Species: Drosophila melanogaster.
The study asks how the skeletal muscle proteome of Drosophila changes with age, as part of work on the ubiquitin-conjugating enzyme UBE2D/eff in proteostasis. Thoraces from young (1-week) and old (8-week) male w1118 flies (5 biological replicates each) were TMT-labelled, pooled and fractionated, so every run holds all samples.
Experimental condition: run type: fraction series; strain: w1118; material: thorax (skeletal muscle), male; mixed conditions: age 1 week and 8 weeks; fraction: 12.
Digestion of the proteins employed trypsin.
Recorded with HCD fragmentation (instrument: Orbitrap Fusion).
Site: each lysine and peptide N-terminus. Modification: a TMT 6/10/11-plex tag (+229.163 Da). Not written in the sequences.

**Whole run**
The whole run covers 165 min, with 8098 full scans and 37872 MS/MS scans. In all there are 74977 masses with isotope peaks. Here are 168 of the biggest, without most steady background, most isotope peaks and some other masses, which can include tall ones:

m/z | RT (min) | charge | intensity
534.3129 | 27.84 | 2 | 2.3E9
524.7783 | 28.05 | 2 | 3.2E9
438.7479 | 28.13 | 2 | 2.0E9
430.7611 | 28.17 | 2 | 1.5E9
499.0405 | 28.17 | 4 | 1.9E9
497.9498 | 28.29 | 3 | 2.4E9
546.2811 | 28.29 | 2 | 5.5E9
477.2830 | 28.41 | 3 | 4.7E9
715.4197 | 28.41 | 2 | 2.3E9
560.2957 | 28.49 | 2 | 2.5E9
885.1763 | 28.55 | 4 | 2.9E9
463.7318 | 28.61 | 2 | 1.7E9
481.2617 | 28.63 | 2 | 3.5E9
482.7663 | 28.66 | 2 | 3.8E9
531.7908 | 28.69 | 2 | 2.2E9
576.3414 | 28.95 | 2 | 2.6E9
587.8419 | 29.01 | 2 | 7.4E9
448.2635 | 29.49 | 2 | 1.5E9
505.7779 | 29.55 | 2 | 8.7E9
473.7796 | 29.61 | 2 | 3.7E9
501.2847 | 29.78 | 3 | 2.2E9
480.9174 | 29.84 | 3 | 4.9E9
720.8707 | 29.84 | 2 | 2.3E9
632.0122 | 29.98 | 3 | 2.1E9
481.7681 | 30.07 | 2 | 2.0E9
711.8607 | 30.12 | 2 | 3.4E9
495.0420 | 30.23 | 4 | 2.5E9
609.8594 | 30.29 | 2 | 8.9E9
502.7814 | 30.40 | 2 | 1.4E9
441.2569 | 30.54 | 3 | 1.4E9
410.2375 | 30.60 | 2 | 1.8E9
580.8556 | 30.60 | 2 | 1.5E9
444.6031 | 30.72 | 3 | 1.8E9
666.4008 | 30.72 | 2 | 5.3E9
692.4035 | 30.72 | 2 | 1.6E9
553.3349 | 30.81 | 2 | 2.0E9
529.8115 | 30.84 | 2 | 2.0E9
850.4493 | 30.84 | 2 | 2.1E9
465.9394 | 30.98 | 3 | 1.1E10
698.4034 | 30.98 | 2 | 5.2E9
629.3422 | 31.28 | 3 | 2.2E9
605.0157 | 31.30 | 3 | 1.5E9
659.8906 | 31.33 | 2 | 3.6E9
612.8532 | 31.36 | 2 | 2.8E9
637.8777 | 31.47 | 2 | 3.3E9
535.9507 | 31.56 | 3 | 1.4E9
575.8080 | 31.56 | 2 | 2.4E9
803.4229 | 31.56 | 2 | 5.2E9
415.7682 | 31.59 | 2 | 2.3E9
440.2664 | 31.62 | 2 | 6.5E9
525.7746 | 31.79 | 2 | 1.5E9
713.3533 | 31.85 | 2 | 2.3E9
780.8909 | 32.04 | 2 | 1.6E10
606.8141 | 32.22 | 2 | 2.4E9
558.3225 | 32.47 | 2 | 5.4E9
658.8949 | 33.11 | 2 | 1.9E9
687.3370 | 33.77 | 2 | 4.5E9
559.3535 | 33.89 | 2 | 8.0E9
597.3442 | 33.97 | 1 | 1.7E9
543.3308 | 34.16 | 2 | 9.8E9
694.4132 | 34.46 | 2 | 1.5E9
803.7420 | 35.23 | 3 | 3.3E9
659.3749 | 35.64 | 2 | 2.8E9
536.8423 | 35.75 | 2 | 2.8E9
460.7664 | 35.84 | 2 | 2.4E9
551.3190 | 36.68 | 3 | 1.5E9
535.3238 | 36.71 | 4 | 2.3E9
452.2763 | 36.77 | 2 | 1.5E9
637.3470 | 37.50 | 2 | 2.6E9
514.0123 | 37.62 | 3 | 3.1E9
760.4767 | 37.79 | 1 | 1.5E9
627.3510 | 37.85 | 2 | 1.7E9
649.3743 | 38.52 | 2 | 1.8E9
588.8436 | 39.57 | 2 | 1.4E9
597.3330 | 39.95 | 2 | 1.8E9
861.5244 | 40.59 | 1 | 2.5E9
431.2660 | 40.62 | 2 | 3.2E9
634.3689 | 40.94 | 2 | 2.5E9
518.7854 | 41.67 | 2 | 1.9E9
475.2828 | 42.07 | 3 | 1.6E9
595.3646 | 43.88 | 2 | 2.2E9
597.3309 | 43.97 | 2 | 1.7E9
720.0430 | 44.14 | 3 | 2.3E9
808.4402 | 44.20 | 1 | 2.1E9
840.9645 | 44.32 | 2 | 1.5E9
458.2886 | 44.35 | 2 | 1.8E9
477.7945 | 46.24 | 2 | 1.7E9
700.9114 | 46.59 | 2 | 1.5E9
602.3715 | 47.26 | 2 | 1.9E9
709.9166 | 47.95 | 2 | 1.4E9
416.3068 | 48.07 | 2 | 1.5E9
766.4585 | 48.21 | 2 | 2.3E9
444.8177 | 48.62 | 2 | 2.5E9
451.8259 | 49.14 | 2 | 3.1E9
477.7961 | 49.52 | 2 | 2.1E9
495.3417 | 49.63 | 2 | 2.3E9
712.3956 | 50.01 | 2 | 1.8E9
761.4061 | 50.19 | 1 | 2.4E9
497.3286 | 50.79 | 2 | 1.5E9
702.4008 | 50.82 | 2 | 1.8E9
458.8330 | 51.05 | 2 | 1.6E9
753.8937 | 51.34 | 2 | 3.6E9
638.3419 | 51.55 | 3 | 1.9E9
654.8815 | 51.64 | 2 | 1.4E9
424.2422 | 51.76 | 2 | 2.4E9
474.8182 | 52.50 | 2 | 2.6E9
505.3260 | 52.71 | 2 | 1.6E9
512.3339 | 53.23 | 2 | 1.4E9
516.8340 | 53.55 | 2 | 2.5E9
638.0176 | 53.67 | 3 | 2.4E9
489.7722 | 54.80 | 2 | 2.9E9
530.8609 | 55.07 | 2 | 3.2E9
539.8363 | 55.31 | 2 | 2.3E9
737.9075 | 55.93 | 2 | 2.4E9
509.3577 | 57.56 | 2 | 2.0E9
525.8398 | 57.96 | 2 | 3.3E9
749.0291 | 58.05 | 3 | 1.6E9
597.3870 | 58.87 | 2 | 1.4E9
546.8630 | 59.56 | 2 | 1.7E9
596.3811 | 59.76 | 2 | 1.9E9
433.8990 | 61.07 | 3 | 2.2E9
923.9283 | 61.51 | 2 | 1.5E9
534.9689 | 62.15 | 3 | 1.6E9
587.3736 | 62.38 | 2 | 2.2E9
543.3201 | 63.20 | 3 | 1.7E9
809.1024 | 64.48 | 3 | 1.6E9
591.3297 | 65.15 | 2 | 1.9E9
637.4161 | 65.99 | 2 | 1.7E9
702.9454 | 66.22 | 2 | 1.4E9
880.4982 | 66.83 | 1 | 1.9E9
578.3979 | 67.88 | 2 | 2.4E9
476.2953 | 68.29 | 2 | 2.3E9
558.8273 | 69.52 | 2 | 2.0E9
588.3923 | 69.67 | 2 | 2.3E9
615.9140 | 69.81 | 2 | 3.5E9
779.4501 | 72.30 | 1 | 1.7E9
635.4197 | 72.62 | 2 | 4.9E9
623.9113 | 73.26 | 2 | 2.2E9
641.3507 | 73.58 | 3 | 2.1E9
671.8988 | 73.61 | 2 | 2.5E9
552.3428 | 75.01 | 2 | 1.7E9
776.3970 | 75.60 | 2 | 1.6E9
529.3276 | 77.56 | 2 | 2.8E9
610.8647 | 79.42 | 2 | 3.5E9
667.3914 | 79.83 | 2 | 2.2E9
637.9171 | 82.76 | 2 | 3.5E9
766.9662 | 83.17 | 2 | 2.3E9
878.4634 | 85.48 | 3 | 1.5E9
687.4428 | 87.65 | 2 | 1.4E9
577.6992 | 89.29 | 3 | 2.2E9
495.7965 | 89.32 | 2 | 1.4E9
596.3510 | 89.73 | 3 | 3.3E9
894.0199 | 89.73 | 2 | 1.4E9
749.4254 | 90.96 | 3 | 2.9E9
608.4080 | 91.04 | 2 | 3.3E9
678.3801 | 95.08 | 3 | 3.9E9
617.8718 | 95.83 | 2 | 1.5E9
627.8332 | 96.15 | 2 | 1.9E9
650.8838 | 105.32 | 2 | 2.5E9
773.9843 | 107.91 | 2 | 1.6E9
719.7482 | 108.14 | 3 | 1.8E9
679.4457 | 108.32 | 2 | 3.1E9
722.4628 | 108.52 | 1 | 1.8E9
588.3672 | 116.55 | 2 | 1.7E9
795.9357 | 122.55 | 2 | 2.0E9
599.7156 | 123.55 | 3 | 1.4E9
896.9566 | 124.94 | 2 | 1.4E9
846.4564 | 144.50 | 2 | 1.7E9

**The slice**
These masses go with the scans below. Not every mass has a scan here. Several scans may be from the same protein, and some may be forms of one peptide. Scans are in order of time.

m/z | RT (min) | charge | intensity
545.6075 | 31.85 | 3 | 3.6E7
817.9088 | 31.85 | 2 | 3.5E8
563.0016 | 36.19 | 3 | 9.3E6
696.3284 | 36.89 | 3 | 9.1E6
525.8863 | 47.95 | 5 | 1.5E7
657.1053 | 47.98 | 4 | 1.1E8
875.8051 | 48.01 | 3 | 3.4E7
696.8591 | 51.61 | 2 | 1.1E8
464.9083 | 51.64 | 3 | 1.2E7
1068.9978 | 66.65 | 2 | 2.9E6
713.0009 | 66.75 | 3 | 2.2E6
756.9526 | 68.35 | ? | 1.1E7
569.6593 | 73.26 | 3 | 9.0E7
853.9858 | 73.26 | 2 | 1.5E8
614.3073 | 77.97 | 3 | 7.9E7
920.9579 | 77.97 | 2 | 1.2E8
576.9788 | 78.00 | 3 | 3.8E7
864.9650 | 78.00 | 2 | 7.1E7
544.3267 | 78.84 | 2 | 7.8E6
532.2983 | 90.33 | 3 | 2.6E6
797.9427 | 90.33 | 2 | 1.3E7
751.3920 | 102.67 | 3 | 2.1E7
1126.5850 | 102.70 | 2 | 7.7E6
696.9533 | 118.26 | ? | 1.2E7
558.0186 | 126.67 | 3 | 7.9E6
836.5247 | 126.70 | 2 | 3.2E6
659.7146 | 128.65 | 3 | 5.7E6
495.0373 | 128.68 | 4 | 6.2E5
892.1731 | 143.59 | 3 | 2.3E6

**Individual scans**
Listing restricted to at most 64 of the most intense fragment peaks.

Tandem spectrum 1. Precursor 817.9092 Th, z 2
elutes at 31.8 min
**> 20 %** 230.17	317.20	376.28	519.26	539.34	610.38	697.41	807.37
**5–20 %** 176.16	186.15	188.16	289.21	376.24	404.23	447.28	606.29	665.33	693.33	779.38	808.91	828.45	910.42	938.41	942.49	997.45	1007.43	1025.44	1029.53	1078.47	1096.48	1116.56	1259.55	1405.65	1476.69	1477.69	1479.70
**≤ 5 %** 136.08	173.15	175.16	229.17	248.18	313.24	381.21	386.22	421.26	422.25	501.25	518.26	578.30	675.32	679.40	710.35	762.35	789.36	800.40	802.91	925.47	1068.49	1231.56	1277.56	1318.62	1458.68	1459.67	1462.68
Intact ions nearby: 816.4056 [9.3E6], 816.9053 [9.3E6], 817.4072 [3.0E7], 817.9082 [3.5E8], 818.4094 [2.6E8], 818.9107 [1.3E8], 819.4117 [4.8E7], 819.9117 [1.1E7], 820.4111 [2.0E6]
Fragment matches:
136.08  Imm-Y
230.17  whole tag
289.21  a1+
317.20  b1+
376.24  a2+
376.28  y1+
386.22  b2-H2O+
404.23  b2+
501.25  b3-H2O+
519.26  b3+
539.34  y2+
578.30  a4+
606.29  b4+
610.38  y3+
665.33  a5+
675.32  b5-H2O+
679.40  y4-H2O+
693.33  b5+
697.41  y4+
779.38  a6+
789.36  b6-H2O+
807.37  b6+
808.91  precursor-H2O++
828.45  y5+
910.42  a7+
925.47  y6-NH3+
938.41  b7+
942.49  y6+
997.45  a8+
1007.43  b8-H2O+
1025.44  b8+
1029.53  y7+
1068.49  a9+
1078.47  b9-H2O+
1096.48  b9+
1116.56  y8+
1231.56  a10+
1259.55  b10+
1318.62  y10+
Candidates, best first: {"SSDSSNMSAYK": "99%"}

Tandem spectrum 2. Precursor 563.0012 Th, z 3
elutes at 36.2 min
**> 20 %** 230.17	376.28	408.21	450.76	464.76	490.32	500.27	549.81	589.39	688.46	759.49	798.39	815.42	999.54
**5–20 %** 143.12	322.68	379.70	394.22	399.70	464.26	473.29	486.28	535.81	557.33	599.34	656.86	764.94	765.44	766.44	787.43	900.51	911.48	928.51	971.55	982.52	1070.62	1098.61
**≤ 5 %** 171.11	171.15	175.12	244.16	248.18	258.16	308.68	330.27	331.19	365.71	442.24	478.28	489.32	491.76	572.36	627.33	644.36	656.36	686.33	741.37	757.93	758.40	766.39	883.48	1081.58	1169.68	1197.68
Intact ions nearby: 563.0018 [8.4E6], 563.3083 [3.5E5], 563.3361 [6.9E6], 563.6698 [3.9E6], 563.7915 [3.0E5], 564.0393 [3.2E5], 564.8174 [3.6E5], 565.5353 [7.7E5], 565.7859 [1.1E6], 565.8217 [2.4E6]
Fragment matches:
143.12  internal-GI-CO
171.11  internal-GI
230.17  whole tag
258.16  b2++
322.68  b3++
376.28  y1+
379.70  b4++
399.70  b5-NH3++
408.21  b5++
464.76  b6++
473.29  y2-NH3+
490.32  y2+
491.76  b7-NH3++
500.27  b7++
549.81  b8++
557.33  precursor-NH3+++
572.36  y3-NH3+
589.39  y3+
599.34  b9++
627.33  b3-NH3+
644.36  b3+
656.36  b10++
688.46  y4+
741.37  b4-NH3+
758.40  b4+
759.49  y5+
787.43  a5+
798.39  b5-NH3+
815.42  b5+
900.51  a6+
911.48  b6-NH3+
928.51  b6+
971.55  a7+
982.52  b7-NH3+
999.54  b7+
1070.62  a8+
1081.58  b8-NH3+
1098.61  b8+
1169.68  a9+
1197.68  b9+
Candidates, best first: {"REENGIAVVNK": "99%"}

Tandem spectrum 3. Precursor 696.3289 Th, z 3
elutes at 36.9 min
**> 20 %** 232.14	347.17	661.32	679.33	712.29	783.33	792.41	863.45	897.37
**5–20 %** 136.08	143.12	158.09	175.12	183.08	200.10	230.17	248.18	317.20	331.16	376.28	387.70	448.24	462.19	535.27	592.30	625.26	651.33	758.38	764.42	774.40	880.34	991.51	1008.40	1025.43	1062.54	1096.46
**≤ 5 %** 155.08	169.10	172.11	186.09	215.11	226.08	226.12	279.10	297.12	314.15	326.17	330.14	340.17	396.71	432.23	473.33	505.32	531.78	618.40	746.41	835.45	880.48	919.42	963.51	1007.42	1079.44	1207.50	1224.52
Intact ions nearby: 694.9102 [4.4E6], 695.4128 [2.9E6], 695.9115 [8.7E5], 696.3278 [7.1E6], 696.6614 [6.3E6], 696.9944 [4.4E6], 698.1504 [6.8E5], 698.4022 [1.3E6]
Fragment matches:
136.08  Imm-Y
158.09  y1-NH3+
172.11  internal-AQ-CO
175.12  y1+
186.09  internal-NA
200.10  internal-AQ
215.11  y2-NH3+
230.17  whole tag
232.14  y2+
279.10  internal-YD
314.15  internal-AQN
317.20  b1+
330.14  y3-NH3+
347.17  y3+
448.24  b2+
462.19  y4+
535.27  b3+
592.30  b4+
625.26  y5+
651.33  a5+
661.32  b5-H2O+
679.33  b5+
712.29  y6+
764.42  a6+
774.40  b6-H2O+
783.33  y7+
792.41  b6+
835.45  a7+
863.45  b7+
880.34  y8-NH3+
897.37  y8+
963.51  a8+
991.51  b8+
1007.42  y9-H2O+
1008.40  y9-NH3+
1025.43  y9+
1062.54  b9+
1079.44  y10-NH3+
1096.46  y10+
1207.50  y11-NH3+
1224.52  y11+
Candidates, best first: {"SMSGSLAQAQNASYDDGR": "99%"}

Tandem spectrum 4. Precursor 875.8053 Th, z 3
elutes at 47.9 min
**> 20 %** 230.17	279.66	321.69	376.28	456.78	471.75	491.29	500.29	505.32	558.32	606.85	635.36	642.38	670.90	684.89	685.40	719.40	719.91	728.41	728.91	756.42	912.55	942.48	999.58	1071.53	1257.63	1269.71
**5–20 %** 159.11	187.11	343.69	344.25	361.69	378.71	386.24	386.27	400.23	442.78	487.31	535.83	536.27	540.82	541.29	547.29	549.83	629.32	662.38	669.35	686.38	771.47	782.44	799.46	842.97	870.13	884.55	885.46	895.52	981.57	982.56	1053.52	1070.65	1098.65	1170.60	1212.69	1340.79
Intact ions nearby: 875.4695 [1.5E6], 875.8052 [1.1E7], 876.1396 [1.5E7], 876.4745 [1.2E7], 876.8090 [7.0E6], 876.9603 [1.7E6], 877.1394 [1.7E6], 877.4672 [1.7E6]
Fragment matches:
159.11  internal-SV-CO
187.11  internal-SV
230.17  whole tag
279.66  b3++
321.69  y3++
343.69  b4++
376.28  y1+
378.71  y4++
386.27  b1+
400.23  b5++
456.78  b6++
471.75  y6++
487.31  y2-H2O+
491.29  b7-H2O++
500.29  b7++
505.32  y2+
536.27  y7++
540.82  b8-H2O++
541.29  b3-NH3+
549.83  b8++
558.32  b3+
606.85  b9++
629.32  y9++
635.36  b10++
642.38  y3+
669.35  b4-NH3+
684.89  b11++
685.40  b11++ 13C
686.38  b4+
719.40  b12-H2O++
719.91  b12-H2O++ 13C
728.41  b12++
728.91  b12++ 13C
756.42  y4+
771.47  a5+
782.44  b5-NH3+
799.46  b5+
870.13  precursor-NH3+++
884.55  a6+
885.46  y5+
895.52  b6-NH3+
912.55  b6+
942.48  y6+
981.57  b7-H2O+
982.56  b7-NH3+
999.58  b7+
1053.52  y7-H2O+
1070.65  a8+
1071.53  y7+
1098.65  b8+
1170.60  y8+
1212.69  b9+
1257.63  y9+
1269.71  b10+
Candidates, best first: {"RGDQLLSVNGVSVEGENHEK": "99%"}

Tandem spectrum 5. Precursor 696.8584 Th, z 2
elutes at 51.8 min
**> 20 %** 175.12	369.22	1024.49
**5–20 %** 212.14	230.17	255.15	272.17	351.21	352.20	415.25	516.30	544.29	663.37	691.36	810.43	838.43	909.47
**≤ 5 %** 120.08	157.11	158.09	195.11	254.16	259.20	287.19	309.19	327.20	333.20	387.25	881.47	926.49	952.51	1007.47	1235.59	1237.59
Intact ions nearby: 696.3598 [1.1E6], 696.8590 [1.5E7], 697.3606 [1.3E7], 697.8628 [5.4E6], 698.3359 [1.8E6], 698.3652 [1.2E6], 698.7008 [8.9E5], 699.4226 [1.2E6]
Fragment matches:
120.08  Imm-F
157.11  y1-H2O+
158.09  y1-NH3+
175.12  y1+
195.11  internal-PP
230.17  whole tag
254.16  y2-H2O+
255.15  y2-NH3+
259.20  a1+
272.17  y2+
287.19  b1+
351.21  y3-H2O+
352.20  y3-NH3+
369.22  y3+
387.25  a2+
415.25  b2+
516.30  a3+
544.29  b3+
663.37  a4+
691.36  b4+
810.43  a5+
838.43  b5+
881.47  a6+
909.47  b6+
1007.47  b7-NH3+
1024.49  b7+
Candidates, best first: {"GQEFFADPPR": "99%"}

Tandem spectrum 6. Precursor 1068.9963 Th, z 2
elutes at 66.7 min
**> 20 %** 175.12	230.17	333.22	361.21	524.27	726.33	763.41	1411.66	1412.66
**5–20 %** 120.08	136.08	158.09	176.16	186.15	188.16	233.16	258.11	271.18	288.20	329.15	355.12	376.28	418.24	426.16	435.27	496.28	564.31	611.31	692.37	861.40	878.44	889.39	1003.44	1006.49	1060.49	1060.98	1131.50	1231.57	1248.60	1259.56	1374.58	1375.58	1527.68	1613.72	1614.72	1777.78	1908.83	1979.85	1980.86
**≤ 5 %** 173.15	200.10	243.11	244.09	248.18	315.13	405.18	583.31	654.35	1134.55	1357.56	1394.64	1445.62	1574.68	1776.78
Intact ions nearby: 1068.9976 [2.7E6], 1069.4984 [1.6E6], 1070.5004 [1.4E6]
Fragment matches:
120.08  Imm-F
136.08  Imm-Y
158.09  y1-NH3+
175.12  y1+
200.10  internal-AQ
230.17  whole tag
243.11  internal-NQ
244.09  internal-QD
258.11  internal-QE
271.18  y2-NH3+
288.20  y2+
315.13  internal-QDA
329.15  internal-AQE
333.22  a1+
361.21  b1+
405.18  internal-QEF
418.24  y3-NH3+
435.27  y3+
496.28  a2+
524.27  b2+
564.31  y4+
583.31  a3+
611.31  b3+
692.37  y5+
726.33  b4+
763.41  y6+
861.40  y7-NH3+
878.44  y7+
889.39  b5+
1003.44  b6+
1006.49  y8+
1060.49  precursor-NH3++
1060.98  precursor-NH3++ 13C
1131.50  b7+
1134.55  y9+
1231.57  y10-NH3+
1248.60  y10+
1259.56  b8+
1357.56  b9-NH3+
1374.58  b9+
1375.58  b9+ 13C
1394.64  y11-NH3+
1411.66  y11+
1412.66  y11+ 13C
1445.62  b10+
1613.72  y13+
1614.72  y13+ 13C
1776.78  y14+
Candidates, best first: {"MYSDYNQQDAQEFLR": "99%"}

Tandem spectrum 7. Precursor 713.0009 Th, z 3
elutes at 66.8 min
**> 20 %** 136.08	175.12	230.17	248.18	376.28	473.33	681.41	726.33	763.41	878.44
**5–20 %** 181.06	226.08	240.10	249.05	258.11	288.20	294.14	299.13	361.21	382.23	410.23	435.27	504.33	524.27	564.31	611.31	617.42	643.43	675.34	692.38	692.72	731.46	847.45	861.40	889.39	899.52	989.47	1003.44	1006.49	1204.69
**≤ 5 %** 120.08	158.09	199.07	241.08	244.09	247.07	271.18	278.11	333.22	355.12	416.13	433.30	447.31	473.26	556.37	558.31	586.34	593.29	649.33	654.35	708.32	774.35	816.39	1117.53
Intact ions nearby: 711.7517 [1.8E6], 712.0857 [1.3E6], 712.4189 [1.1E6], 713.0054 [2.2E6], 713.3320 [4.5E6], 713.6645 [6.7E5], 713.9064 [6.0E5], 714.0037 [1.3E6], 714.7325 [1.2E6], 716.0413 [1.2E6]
Same neutral mass as scan 6, in a different charge state and at about the same time. Recurring here: scan 6's y1+, y2+, y3+, y4+, y5+, y6+, y7+ and y8+.
Fragment matches:
120.08  Imm-F
136.08  Imm-Y
158.09  y1-NH3+
175.12  y1+
230.17  whole tag
240.10  internal-QE-H2O
244.09  internal-QD
258.11  internal-QE
271.18  y2-NH3+
278.11  internal-YN
288.20  y2+
333.22  a1+
361.21  b1+
435.27  y3+
524.27  b2+
564.31  y4+
593.29  b3-H2O+
611.31  b3+
675.34  y5-NH3+
692.38  y5+
708.32  b4-H2O+
726.33  b4+
763.41  y6+
861.40  a5+
878.44  y7+
889.39  b5+
989.47  y8-NH3+
1003.44  b6+
1006.49  y8+
1117.53  y9-NH3+
Candidates, best first: {"MYSDYNQQDAQEFLR": "99%"}

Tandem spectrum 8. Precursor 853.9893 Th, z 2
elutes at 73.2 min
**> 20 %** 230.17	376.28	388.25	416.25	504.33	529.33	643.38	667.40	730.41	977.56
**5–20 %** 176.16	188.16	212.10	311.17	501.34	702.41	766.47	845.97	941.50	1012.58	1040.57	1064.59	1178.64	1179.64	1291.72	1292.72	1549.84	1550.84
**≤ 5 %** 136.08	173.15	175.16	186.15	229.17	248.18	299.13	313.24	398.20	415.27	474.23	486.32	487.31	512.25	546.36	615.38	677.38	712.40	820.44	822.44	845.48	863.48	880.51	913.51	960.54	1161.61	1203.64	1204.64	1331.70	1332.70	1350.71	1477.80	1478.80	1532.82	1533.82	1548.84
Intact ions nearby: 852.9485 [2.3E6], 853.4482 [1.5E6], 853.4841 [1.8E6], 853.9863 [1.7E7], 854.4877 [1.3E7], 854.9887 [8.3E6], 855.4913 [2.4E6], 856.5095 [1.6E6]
Fragment matches:
136.08  Imm-Y
212.10  internal-PN
230.17  whole tag
299.13  internal-NSP
311.17  internal-PNV
376.28  y1+
388.25  a1+
398.20  internal-SPNV
416.25  b1+
474.23  internal-PNVY
486.32  y2-H2O+
487.31  y2-NH3+
501.34  a2+
504.33  y2+
529.33  b2+
615.38  a3+
643.38  b3+
667.40  y3+
702.41  a4+
712.40  b4-H2O+
730.41  b4+
766.47  y4+
845.48  precursor-NH3++
845.97  precursor-NH3++ 13C
863.48  y5-NH3+
880.51  y5+
913.51  a6+
941.50  b6+
960.54  y6-NH3+
977.56  y6+
1012.58  a7+
1040.57  b7+
1064.59  y7+
1161.61  y8-NH3+
1178.64  y8+
1179.64  y8+ 13C
1203.64  b8+
1204.64  b8+ 13C
1291.72  y9+
1292.72  y9+ 13C
1331.70  b9+
Candidates, best first: {"WLNSPNVYQK": "99%"}

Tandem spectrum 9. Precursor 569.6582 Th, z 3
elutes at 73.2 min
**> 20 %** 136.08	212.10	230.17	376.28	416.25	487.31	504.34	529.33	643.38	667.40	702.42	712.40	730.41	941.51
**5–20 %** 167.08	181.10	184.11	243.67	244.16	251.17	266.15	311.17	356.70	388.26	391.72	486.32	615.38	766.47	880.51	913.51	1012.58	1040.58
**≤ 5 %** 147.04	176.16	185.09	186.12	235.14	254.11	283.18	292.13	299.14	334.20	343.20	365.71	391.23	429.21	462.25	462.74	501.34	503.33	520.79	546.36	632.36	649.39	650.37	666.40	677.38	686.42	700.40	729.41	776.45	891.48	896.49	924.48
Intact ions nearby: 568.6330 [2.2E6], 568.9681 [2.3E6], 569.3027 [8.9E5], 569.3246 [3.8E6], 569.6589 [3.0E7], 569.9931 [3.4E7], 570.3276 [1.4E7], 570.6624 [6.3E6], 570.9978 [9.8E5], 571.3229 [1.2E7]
Same neutral mass as scan 8, in a different charge state and at about the same time. Shared peaks include scan 8's b4+, b6+, b7+, y1+, y2+, y3+, y4+ and y5+.
Fragment matches:
136.08  Imm-Y
167.08  internal-SP-H2O
184.11  internal-PN-CO
185.09  internal-SP
212.10  internal-PN
230.17  whole tag
244.16  y2-NH3++
292.13  internal-YQ
299.14  internal-NSP
311.17  internal-PNV
334.20  y3++
376.28  y1+
388.26  a1+
416.25  b1+
486.32  y2-H2O+
487.31  y2-NH3+
501.34  a2+
504.34  y2+
529.33  b2+
615.38  a3+
643.38  b3+
649.39  y3-H2O+
650.37  y3-NH3+
667.40  y3+
702.42  a4+
712.40  b4-H2O+
730.41  b4+
766.47  y4+
880.51  y5+
913.51  a6+
924.48  b6-NH3+
941.51  b6+
1012.58  a7+
1040.58  b7+
Candidates, best first: {"WLNSPNVYQK": "99%"}

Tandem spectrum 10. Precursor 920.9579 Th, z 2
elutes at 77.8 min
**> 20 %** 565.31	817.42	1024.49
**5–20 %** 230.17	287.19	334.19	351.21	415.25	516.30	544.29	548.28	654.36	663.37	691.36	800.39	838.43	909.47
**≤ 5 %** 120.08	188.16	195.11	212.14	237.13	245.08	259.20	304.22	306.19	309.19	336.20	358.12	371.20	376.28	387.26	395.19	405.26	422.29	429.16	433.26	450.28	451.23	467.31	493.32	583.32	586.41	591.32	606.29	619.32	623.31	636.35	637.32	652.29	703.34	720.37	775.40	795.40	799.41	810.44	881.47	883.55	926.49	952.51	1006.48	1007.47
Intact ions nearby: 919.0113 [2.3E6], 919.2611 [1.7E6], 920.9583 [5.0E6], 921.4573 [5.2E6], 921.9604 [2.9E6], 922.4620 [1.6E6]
Relative to scan 5, the neutral mass is about 448.20 Da heavier. Shared peaks include scan 5's b1+, b2+, b3+, b4+, b5+, b6+ and b7+. Shifted by that mass: scan 5's y1+ to 623.31 (y5+ here), y2+ to 720.37 (y6+ here), y3+ to 817.42 (y7+ here).
Fragment matches:
120.08  Imm-F
195.11  internal-PP
230.17  whole tag
259.20  a1+
287.19  b1+
351.21  internal-PPR
371.20  internal-RVD
387.26  a2+
415.25  b2+
450.28  internal-PPRV
516.30  a3+
544.29  b3+
565.31  internal-PPRVD
606.29  y5-NH3+
623.31  y5+
636.35  internal-PPRVDA
663.37  a4+
691.36  b4+
703.34  y6-NH3+
720.37  y6+
799.41  y7-H2O+
800.39  y7-NH3+
810.44  a5+
817.42  y7+
838.43  b5+
881.47  a6+
909.47  b6+
1006.48  b7-H2O+
1007.47  b7-NH3+
1024.49  b7+
Candidates, best first: {"GQEFFADPPRVDAY": "99%"}

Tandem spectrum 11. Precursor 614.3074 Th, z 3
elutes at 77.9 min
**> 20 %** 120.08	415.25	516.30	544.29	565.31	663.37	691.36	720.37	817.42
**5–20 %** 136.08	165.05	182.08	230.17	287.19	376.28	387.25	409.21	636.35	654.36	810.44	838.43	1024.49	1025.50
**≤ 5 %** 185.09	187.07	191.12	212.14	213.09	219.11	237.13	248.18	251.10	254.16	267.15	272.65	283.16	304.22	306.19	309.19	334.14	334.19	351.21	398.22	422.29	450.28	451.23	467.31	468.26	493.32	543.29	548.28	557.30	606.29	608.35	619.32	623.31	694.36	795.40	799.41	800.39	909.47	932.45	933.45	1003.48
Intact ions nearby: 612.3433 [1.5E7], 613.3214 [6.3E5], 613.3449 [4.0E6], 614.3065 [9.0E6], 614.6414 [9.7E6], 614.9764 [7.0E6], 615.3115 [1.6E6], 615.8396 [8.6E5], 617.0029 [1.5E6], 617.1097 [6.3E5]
Same neutral mass as scan 10, in a different charge state and at about the same time. The peaks in common include that scan's b3+, b4+, b5+, b6+, b7+, y5+, y6+ and y7+.
Fragment matches:
120.08  Imm-F
136.08  Imm-Y
182.08  y1+
185.09  internal-DP-CO
187.07  internal-AD
191.12  internal-FA-CO
213.09  internal-DP
219.11  internal-FA
230.17  whole tag
254.16  internal-PR
287.19  b1+
334.14  internal-FAD
351.21  internal-PPR
387.25  a2+
398.22  b2-NH3+
409.21  y7++
415.25  b2+
450.28  internal-PPRV
468.26  internal-PRVD
516.30  a3+
544.29  b3+
565.31  internal-PPRVD
606.29  y5-NH3+
623.31  y5+
636.35  internal-PPRVDA
663.37  a4+
691.36  b4+
720.37  y6+
799.41  y7-H2O+
800.39  y7-NH3+
810.44  a5+
817.42  y7+
838.43  b5+
909.47  b6+
932.45  y8+
1003.48  y9+
1024.49  b7+
1025.50  b7+ 13C
Candidates, best first: {"GQEFFADPPRVDAY": "99%"}

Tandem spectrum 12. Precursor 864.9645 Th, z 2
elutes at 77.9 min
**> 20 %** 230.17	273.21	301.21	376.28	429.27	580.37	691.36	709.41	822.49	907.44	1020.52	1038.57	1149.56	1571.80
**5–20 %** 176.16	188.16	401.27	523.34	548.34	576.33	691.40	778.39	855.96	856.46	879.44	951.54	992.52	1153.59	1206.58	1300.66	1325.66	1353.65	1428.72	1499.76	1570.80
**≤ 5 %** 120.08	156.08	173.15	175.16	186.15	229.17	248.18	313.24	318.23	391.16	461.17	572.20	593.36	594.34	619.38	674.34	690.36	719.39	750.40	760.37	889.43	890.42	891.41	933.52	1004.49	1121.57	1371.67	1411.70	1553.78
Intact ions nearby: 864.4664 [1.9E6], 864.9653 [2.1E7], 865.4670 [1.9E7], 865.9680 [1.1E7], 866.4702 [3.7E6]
Fragment matches:
120.08  Imm-F
230.17  whole tag
273.21  a1+
301.21  b1+
376.28  y1+
391.16  internal-QFD
401.27  a2+
429.27  b2+
523.34  y2+
548.34  a3+
576.33  b3+
580.37  y3+
674.34  b4-NH3+
691.36  b4+
691.40  y4-H2O+
709.41  y4+
750.40  a5+
778.39  b5+
822.49  y5+
855.96  precursor-H2O++
856.46  precursor-NH3++
879.44  a6+
889.43  b6-H2O+
890.42  b6-NH3+
907.44  b6+
933.52  y6-H2O+
951.54  y6+
992.52  a7+
1020.52  b7+
1038.57  y7+
1121.57  a8+
1149.56  b8+
1153.59  y8+
1206.58  b9+
1300.66  y9+
1325.66  a10+
1353.65  b10+
1411.70  y10-NH3+
1428.72  y10+
Candidates, best first: {"AQFDSEIEGFK": "99%"}

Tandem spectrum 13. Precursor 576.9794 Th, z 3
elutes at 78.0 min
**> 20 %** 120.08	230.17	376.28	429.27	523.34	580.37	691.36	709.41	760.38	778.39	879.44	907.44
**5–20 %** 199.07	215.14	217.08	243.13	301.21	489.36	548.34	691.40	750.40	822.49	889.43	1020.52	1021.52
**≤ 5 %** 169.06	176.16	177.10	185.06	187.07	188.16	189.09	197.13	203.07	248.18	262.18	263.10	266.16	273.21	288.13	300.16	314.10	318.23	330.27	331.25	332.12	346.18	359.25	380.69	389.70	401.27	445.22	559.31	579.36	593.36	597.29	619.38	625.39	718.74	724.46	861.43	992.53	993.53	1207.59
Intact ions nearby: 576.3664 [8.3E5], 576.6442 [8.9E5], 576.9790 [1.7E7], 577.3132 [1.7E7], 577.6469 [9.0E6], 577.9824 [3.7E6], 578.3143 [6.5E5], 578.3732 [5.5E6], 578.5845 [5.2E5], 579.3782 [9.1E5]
Same neutral mass as scan 12, in a different charge state and at about the same time. Shared peaks include scan 12's b5+, b6+, b7+, y1+, y2+, y3+, y4+ and y5+.
Fragment matches:
120.08  Imm-F
169.06  internal-EG-H2O
185.06  internal-DS-H2O
187.07  internal-EG
189.09  internal-SE-CO
199.07  internal-SE-H2O
203.07  internal-DS
215.14  internal-EI-CO
217.08  internal-SE
230.17  whole tag
243.13  internal-EI
262.18  y2++
263.10  internal-FD
273.21  a1+
300.16  internal-IEG
301.21  b1+
359.25  y1-NH3+
376.28  y1+
401.27  a2+
429.27  b2+
523.34  y2+
548.34  a3+
559.31  b3-NH3+
580.37  y3+
691.36  b4+
691.40  y4-H2O+
709.41  y4+
750.40  a5+
760.38  b5-H2O+
778.39  b5+
822.49  y5+
879.44  a6+
889.43  b6-H2O+
907.44  b6+
992.53  a7+
993.53  a7+ 13C
1020.52  b7+
1021.52  b7+ 13C
Candidates, best first: {"AQFDSEIEGFK": "99%"}

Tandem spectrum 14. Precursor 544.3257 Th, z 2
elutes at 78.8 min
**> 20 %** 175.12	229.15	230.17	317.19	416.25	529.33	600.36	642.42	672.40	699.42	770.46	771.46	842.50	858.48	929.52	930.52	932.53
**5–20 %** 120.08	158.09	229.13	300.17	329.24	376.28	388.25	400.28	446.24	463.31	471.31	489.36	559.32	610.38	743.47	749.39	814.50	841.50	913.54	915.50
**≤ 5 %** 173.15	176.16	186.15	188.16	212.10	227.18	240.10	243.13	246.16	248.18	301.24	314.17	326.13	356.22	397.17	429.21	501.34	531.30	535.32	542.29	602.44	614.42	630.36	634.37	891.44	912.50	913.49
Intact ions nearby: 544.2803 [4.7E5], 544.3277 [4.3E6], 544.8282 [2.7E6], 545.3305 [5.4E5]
Fragment matches:
158.09  y1-NH3+
175.12  y1+
227.18  internal-LL
229.13  y2-NH3+
230.17  whole tag
243.13  internal-LE
246.16  y2+
300.17  y3-NH3+
314.17  internal-LEA
317.19  y3+
356.22  internal-LLE
388.25  a1+
416.25  b1+
429.21  y4-NH3+
446.24  y4+
501.34  a2+
529.33  b2+
535.32  precursor-H2O++
542.29  y5-NH3+
559.32  y5+
614.42  a3+
642.42  b3+
672.40  y6+
743.47  a4+
771.46  b4+
814.50  a5+
842.50  b5+
913.54  b6+
Candidates, best first: {"WLLEAAR": "99%"}

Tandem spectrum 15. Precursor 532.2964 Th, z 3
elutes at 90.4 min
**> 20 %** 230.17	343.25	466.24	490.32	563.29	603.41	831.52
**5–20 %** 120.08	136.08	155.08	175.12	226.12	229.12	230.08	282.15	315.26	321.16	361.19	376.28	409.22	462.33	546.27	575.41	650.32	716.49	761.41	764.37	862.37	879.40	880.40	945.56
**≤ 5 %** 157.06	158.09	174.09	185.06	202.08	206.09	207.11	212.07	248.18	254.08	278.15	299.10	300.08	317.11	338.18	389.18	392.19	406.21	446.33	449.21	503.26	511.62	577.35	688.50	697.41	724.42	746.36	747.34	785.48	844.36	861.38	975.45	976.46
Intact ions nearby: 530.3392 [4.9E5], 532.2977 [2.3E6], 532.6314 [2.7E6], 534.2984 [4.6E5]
Fragment matches:
120.08  Imm-F
136.08  Imm-Y
155.08  internal-PG
158.09  y1-NH3+
174.09  internal-NS-CO
175.12  y1+
202.08  internal-NS
226.12  internal-PGA
229.12  internal-ID
230.08  internal-DN
230.17  whole tag
282.15  y5++
299.10  internal-DNS-H2O
315.26  a1+
317.11  internal-DNS
321.16  y2-NH3+
338.18  y2+
343.25  b1+
389.18  internal-PGAY
392.19  y3-NH3+
409.22  y3+
449.21  y4-NH3+
462.33  a2+
466.24  y4+
490.32  b2+
546.27  y5-NH3+
563.29  y5+
575.41  a3+
603.41  b3+
650.32  y6+
688.50  a4+
716.49  b4+
746.36  y7-H2O+
747.34  y7-NH3+
764.37  y7+
831.52  b5+
861.38  y8-H2O+
862.37  y8-NH3+
879.40  y8+
880.40  y8+ 13C
945.56  b6+
975.45  y9-NH3+
976.46  y9-NH3+ 13C
Candidates, best first: {"IFIIDNSPGAYR": "99%"}

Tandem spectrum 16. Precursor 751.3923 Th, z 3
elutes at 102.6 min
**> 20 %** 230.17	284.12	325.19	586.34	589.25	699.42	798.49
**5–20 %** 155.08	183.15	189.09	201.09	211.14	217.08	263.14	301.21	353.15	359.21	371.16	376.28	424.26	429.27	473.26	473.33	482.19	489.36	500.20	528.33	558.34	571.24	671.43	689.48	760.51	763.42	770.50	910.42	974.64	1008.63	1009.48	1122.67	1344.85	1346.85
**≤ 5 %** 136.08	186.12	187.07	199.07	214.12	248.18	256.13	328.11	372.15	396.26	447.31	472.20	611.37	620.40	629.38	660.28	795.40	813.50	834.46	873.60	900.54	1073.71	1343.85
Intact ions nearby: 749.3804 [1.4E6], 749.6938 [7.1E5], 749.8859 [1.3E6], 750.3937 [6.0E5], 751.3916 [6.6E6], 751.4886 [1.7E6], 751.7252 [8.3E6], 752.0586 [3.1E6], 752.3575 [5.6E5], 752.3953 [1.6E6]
Fragment matches:
155.08  internal-PG
183.15  internal-PI-CO
186.12  internal-NV-CO
187.07  internal-GE
189.09  internal-ES-CO
199.07  internal-ES-H2O
201.09  y2-H2O+
211.14  internal-PI
214.12  internal-NV
217.08  internal-ES
230.17  whole tag
284.12  internal-PGE
325.19  internal-PIN
359.21  b1+
371.16  internal-PGES
372.15  internal-GENA
424.26  internal-VPIN
473.26  b2+
500.20  internal-PGESE
558.34  a3+
571.24  y6-H2O+
586.34  b3+
589.25  y6+
660.28  y7+
671.43  a4+
699.42  b4+
770.50  a5+
798.49  b5+
1008.63  b7+
1122.67  b8+
Candidates, best first: {"ENLIVPINVGENAAPGESEA": "90%"}

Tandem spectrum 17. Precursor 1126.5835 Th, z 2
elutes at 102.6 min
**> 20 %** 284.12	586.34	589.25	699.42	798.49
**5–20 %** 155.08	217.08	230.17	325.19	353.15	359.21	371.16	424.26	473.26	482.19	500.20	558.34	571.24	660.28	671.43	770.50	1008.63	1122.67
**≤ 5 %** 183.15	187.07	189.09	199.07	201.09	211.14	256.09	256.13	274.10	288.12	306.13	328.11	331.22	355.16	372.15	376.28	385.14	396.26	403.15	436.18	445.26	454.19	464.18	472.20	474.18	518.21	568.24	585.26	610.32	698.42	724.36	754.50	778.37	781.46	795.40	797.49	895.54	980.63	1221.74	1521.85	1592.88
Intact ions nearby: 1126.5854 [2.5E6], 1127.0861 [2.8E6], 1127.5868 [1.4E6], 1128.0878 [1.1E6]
The same neutral mass as scan 16, at another charge and at about the same time. The peaks in common include scan 16's b2+, b3+, b4+, b5+, b7+, b8+, y6+ and y7+.
Fragment matches:
155.08  internal-PG
183.15  internal-PI-CO
187.07  internal-GE
189.09  internal-ES-CO
199.07  internal-ES-H2O
201.09  y2-H2O+
211.14  internal-PI
217.08  internal-ES
230.17  whole tag
256.09  internal-GES-H2O
274.10  internal-GES
284.12  internal-PGE
288.12  y3-H2O+
306.13  y3+
325.19  internal-PIN
331.22  a1+
355.16  internal-APGE
359.21  b1+
371.16  internal-PGES
372.15  internal-GENA
403.15  internal-GESE
424.26  internal-VPIN
445.26  a2+
473.26  b2+
474.18  y5-H2O+
500.20  internal-PGESE
558.34  a3+
571.24  y6-H2O+
586.34  b3+
589.25  y6+
610.32  internal-PINVGE
660.28  y7+
671.43  a4+
699.42  b4+
770.50  a5+
781.46  b5-NH3+
798.49  b5+
895.54  b6+
980.63  a7+
1008.63  b7+
1122.67  b8+
1221.74  b9+
1521.85  b12+
1592.88  b13+
Candidates, best first: {"ENLIVPINVGENAAPGESEA": "99%"}

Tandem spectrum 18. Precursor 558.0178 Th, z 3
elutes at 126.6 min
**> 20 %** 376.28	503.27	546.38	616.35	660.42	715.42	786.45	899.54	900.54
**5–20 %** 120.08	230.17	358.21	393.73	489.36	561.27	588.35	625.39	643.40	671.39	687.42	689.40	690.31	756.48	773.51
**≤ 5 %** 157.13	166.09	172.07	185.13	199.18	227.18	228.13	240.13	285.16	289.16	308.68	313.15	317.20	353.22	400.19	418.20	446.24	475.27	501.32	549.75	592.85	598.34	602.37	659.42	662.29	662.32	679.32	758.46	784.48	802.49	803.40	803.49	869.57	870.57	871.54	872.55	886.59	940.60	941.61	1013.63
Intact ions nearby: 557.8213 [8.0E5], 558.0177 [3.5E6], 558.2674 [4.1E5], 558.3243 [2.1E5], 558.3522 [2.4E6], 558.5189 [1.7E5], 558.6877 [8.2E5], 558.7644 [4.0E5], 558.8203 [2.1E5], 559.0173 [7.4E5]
Fragment matches:
157.13  internal-AI-CO
172.07  internal-NG
185.13  internal-AI
199.18  internal-IL-CO
227.18  internal-IL
228.13  internal-LN
230.17  whole tag
285.16  internal-LNG
317.20  b1+
376.28  y1+
475.27  a3+
489.36  y2+
503.27  b3+
546.38  y3+
588.35  a4+
598.34  b4-H2O+
616.35  b4+
643.40  y4-NH3+
660.42  y4+
687.42  a5+
715.42  b5+
756.48  y5-NH3+
758.46  a6+
773.51  y5+
786.45  b6+
869.57  y6-NH3+
871.54  a7+
872.55  a7+ 13C
886.59  y6+
899.54  b7+
900.54  b7+ 13C
940.60  y7-NH3+
941.61  y7-NH3+ 13C
Candidates, best first: {"SGELVAILNGLK": "99%"}

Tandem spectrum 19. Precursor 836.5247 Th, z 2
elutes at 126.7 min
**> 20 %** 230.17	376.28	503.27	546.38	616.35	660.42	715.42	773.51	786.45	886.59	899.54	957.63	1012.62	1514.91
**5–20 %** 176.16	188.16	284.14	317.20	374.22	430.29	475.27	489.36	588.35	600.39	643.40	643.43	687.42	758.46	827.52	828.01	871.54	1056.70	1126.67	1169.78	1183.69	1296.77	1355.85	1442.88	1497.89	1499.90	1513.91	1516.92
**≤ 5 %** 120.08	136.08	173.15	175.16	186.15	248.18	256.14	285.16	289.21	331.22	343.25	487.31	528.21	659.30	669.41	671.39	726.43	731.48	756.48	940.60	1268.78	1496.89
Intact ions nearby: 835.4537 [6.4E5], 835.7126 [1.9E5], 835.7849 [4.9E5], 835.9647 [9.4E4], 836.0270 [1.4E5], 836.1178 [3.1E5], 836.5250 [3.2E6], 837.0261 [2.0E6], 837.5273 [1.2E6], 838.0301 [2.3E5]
Same neutral mass as scan 18, at another charge and at about the same time. The peaks in common include that scan's b6+, b7+, y1+, y2+, y3+, y4+, y5+ and y6+.
Fragment matches:
230.17  whole tag
285.16  internal-LNG
289.21  a1+
317.20  b1+
374.22  b2+
376.28  y1+
475.27  a3+
489.36  y2+
503.27  b3+
546.38  y3+
588.35  a4+
616.35  b4+
643.40  y4-NH3+
660.42  y4+
669.41  y11-H2O++
687.42  a5+
715.42  b5+
756.48  y5-NH3+
758.46  a6+
773.51  y5+
786.45  b6+
827.52  precursor-H2O++
828.01  precursor-NH3++
871.54  a7+
886.59  y6+
899.54  b7+
940.60  y7-NH3+
957.63  y7+
1012.62  b8+
1056.70  y8+
1126.67  b9+
1169.78  y9+
1183.69  b10+
1268.78  a11+
1296.77  b11+
1355.85  y11+
Candidates, best first: {"SGELVAILNGLK": "99%"}

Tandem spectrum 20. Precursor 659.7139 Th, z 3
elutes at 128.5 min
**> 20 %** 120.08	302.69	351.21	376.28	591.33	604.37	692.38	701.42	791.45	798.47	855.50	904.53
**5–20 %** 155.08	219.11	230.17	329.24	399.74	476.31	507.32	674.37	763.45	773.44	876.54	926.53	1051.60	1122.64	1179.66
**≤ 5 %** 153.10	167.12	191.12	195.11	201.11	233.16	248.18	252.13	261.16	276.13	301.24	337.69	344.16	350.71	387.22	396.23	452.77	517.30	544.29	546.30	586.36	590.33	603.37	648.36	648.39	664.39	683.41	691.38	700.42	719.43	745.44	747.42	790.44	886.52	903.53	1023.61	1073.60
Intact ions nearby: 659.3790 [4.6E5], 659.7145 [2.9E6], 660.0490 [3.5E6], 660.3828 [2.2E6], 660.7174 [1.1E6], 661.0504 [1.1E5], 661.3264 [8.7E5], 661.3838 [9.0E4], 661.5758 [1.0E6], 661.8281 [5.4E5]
Fragment matches:
120.08  Imm-F
155.08  internal-GP
167.12  internal-PP-CO
191.12  internal-FA-CO
195.11  internal-PP
219.11  internal-FA
230.17  whole tag
233.16  internal-IF-CO
252.13  internal-GPP
261.16  internal-IF
276.13  internal-FAG
301.24  a1+
302.69  y3++
329.24  b1+
351.21  y4++
376.28  y1+
399.74  y5++
476.31  b2+
507.32  y2+
586.36  y3-H2O+
591.33  b3+
604.37  y3+
664.39  a4+
674.37  b4-H2O+
683.41  y4-H2O+
692.38  b4+
701.42  y4+
763.45  a5+
773.44  b5-H2O+
791.45  b5+
798.47  y5+
855.50  y6+
876.54  a6+
886.52  b6-H2O+
904.53  b6+
926.53  y7+
1023.61  a7+
1051.60  b7+
1073.60  y8+
1122.64  b8+
1179.66  b9+
Candidates, best first: {"VFDTVIFAGPPPMK": "99%"}

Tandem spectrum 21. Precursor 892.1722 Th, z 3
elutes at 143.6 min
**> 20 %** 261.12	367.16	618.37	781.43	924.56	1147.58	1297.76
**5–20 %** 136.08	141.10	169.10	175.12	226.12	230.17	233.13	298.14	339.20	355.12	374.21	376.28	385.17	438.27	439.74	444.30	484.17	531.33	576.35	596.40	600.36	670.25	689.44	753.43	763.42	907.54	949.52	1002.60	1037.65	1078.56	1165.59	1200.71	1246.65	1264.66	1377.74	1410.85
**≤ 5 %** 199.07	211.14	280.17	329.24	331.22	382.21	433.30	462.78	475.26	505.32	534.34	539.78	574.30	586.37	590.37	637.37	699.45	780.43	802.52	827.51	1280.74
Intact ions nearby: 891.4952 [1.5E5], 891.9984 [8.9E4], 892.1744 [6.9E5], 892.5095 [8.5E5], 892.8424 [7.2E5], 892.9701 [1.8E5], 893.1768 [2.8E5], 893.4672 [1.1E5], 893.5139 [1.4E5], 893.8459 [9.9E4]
Fragment matches:
136.08  Imm-Y
141.10  internal-PA-CO
169.10  internal-PA
175.12  y1+
211.14  internal-LP
226.12  internal-PQ
230.17  whole tag
233.13  internal-YP-CO
261.12  internal-YP
298.14  internal-PAE
331.22  b1+
339.20  internal-IPQ
374.21  internal-LPY
385.17  internal-PAES
438.27  internal-PQLV
444.30  b2+
462.78  y8++
531.33  b3+
586.37  y5+
590.37  a4+
600.36  b4-H2O+
618.37  b4+
637.37  internal-PQLVQA
699.45  y6+
753.43  a5+
763.42  b5-H2O+
781.43  b5+
827.51  y7+
907.54  y8-NH3+
924.56  y8+
949.52  b7+
1037.65  y9+
1078.56  b8+
1147.58  b9-H2O+
1165.59  b9+
1200.71  y10+
1246.65  b10-H2O+
1264.66  b10+
1280.74  y11-NH3+
1297.76  y11+
1377.74  b11+
1410.85  y12+
Candidates, best first: {"TLSSYPAESVLPYIPQLVQALR": "99%"}

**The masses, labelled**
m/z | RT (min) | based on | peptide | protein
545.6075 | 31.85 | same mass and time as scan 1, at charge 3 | SSDSSNMSAYK | Cytochrome c oxidase subunit 6B1 (C1C592)
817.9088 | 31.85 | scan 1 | SSDSSNMSAYK | Cytochrome c oxidase subunit 6B1 (C1C592)
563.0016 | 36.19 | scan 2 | REENGIAVVNK | Pi4KIIIalpha
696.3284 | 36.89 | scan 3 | SMSGSLAQAQNASYDDGR | Pi4KIIIalpha
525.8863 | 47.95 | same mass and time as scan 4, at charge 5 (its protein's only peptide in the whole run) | RGDQLLSVNGVSVEGENHEK | veli (rests on one peptide)
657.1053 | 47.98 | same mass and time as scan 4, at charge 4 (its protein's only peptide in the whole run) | RGDQLLSVNGVSVEGENHEK | veli (rests on one peptide)
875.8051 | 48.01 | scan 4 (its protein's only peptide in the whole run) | RGDQLLSVNGVSVEGENHEK | veli (rests on one peptide)
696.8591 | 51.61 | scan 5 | GQEFFADPPR | ND-15
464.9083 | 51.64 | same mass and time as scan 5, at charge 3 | GQEFFADPPR | ND-15
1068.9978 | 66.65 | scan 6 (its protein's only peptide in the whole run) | MYSDYNQQDAQEFLR | Usp2 (rests on one peptide)
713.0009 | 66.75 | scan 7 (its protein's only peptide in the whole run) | MYSDYNQQDAQEFLR | Usp2 (rests on one peptide)
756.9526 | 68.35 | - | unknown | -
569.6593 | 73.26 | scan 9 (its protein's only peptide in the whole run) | WLNSPNVYQK | hts (rests on one peptide)
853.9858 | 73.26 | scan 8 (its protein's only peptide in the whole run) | WLNSPNVYQK | hts (rests on one peptide)
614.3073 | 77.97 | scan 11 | GQEFFADPPRVDAY | ND-15
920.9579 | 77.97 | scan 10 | GQEFFADPPRVDAY | ND-15
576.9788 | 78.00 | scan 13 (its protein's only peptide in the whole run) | AQFDSEIEGFK | Cdc37 (rests on one peptide)
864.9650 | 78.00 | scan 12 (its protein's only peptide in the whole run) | AQFDSEIEGFK | Cdc37 (rests on one peptide)
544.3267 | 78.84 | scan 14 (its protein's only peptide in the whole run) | WLLEAAR | mRpS7 (rests on one peptide)
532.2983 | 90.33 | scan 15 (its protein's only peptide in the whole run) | IFIIDNSPGAYR | Dd (rests on one peptide)
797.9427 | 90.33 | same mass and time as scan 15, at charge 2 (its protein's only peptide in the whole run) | IFIIDNSPGAYR | Dd (rests on one peptide)
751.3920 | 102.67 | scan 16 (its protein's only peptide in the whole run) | ENLIVPINVGENAAPGESEA | Mob4 (rests on one peptide)
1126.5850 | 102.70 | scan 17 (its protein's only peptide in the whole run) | ENLIVPINVGENAAPGESEA | Mob4 (rests on one peptide)
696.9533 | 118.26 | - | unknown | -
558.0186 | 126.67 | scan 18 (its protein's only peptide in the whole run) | SGELVAILNGLK | Su(dx) (rests on one peptide)
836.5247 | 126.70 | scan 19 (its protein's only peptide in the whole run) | SGELVAILNGLK | Su(dx) (rests on one peptide)
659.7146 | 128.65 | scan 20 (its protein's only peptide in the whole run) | VFDTVIFAGPPPMK | Naam (rests on one peptide)
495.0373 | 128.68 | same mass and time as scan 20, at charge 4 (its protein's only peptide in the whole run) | VFDTVIFAGPPPMK | Naam (rests on one peptide)
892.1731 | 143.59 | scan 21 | TLSSYPAESVLPYIPQLVQALR | Pi4KIIIalpha

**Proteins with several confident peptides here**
- Scans 2, 3 and 21: 3 peptides of Phosphatidylinositol 4-kinase alpha (Pi4KIIIalpha, Q9U1K8). These scans cover residues 270-287, 450-460 and 1700-1721 of its 2160 residues.
- Scans 5, 10 and 11: 2 peptides of GH23780p (ND-15, Q7K1C0). These scans cover residues 88-101 of its 101 residues.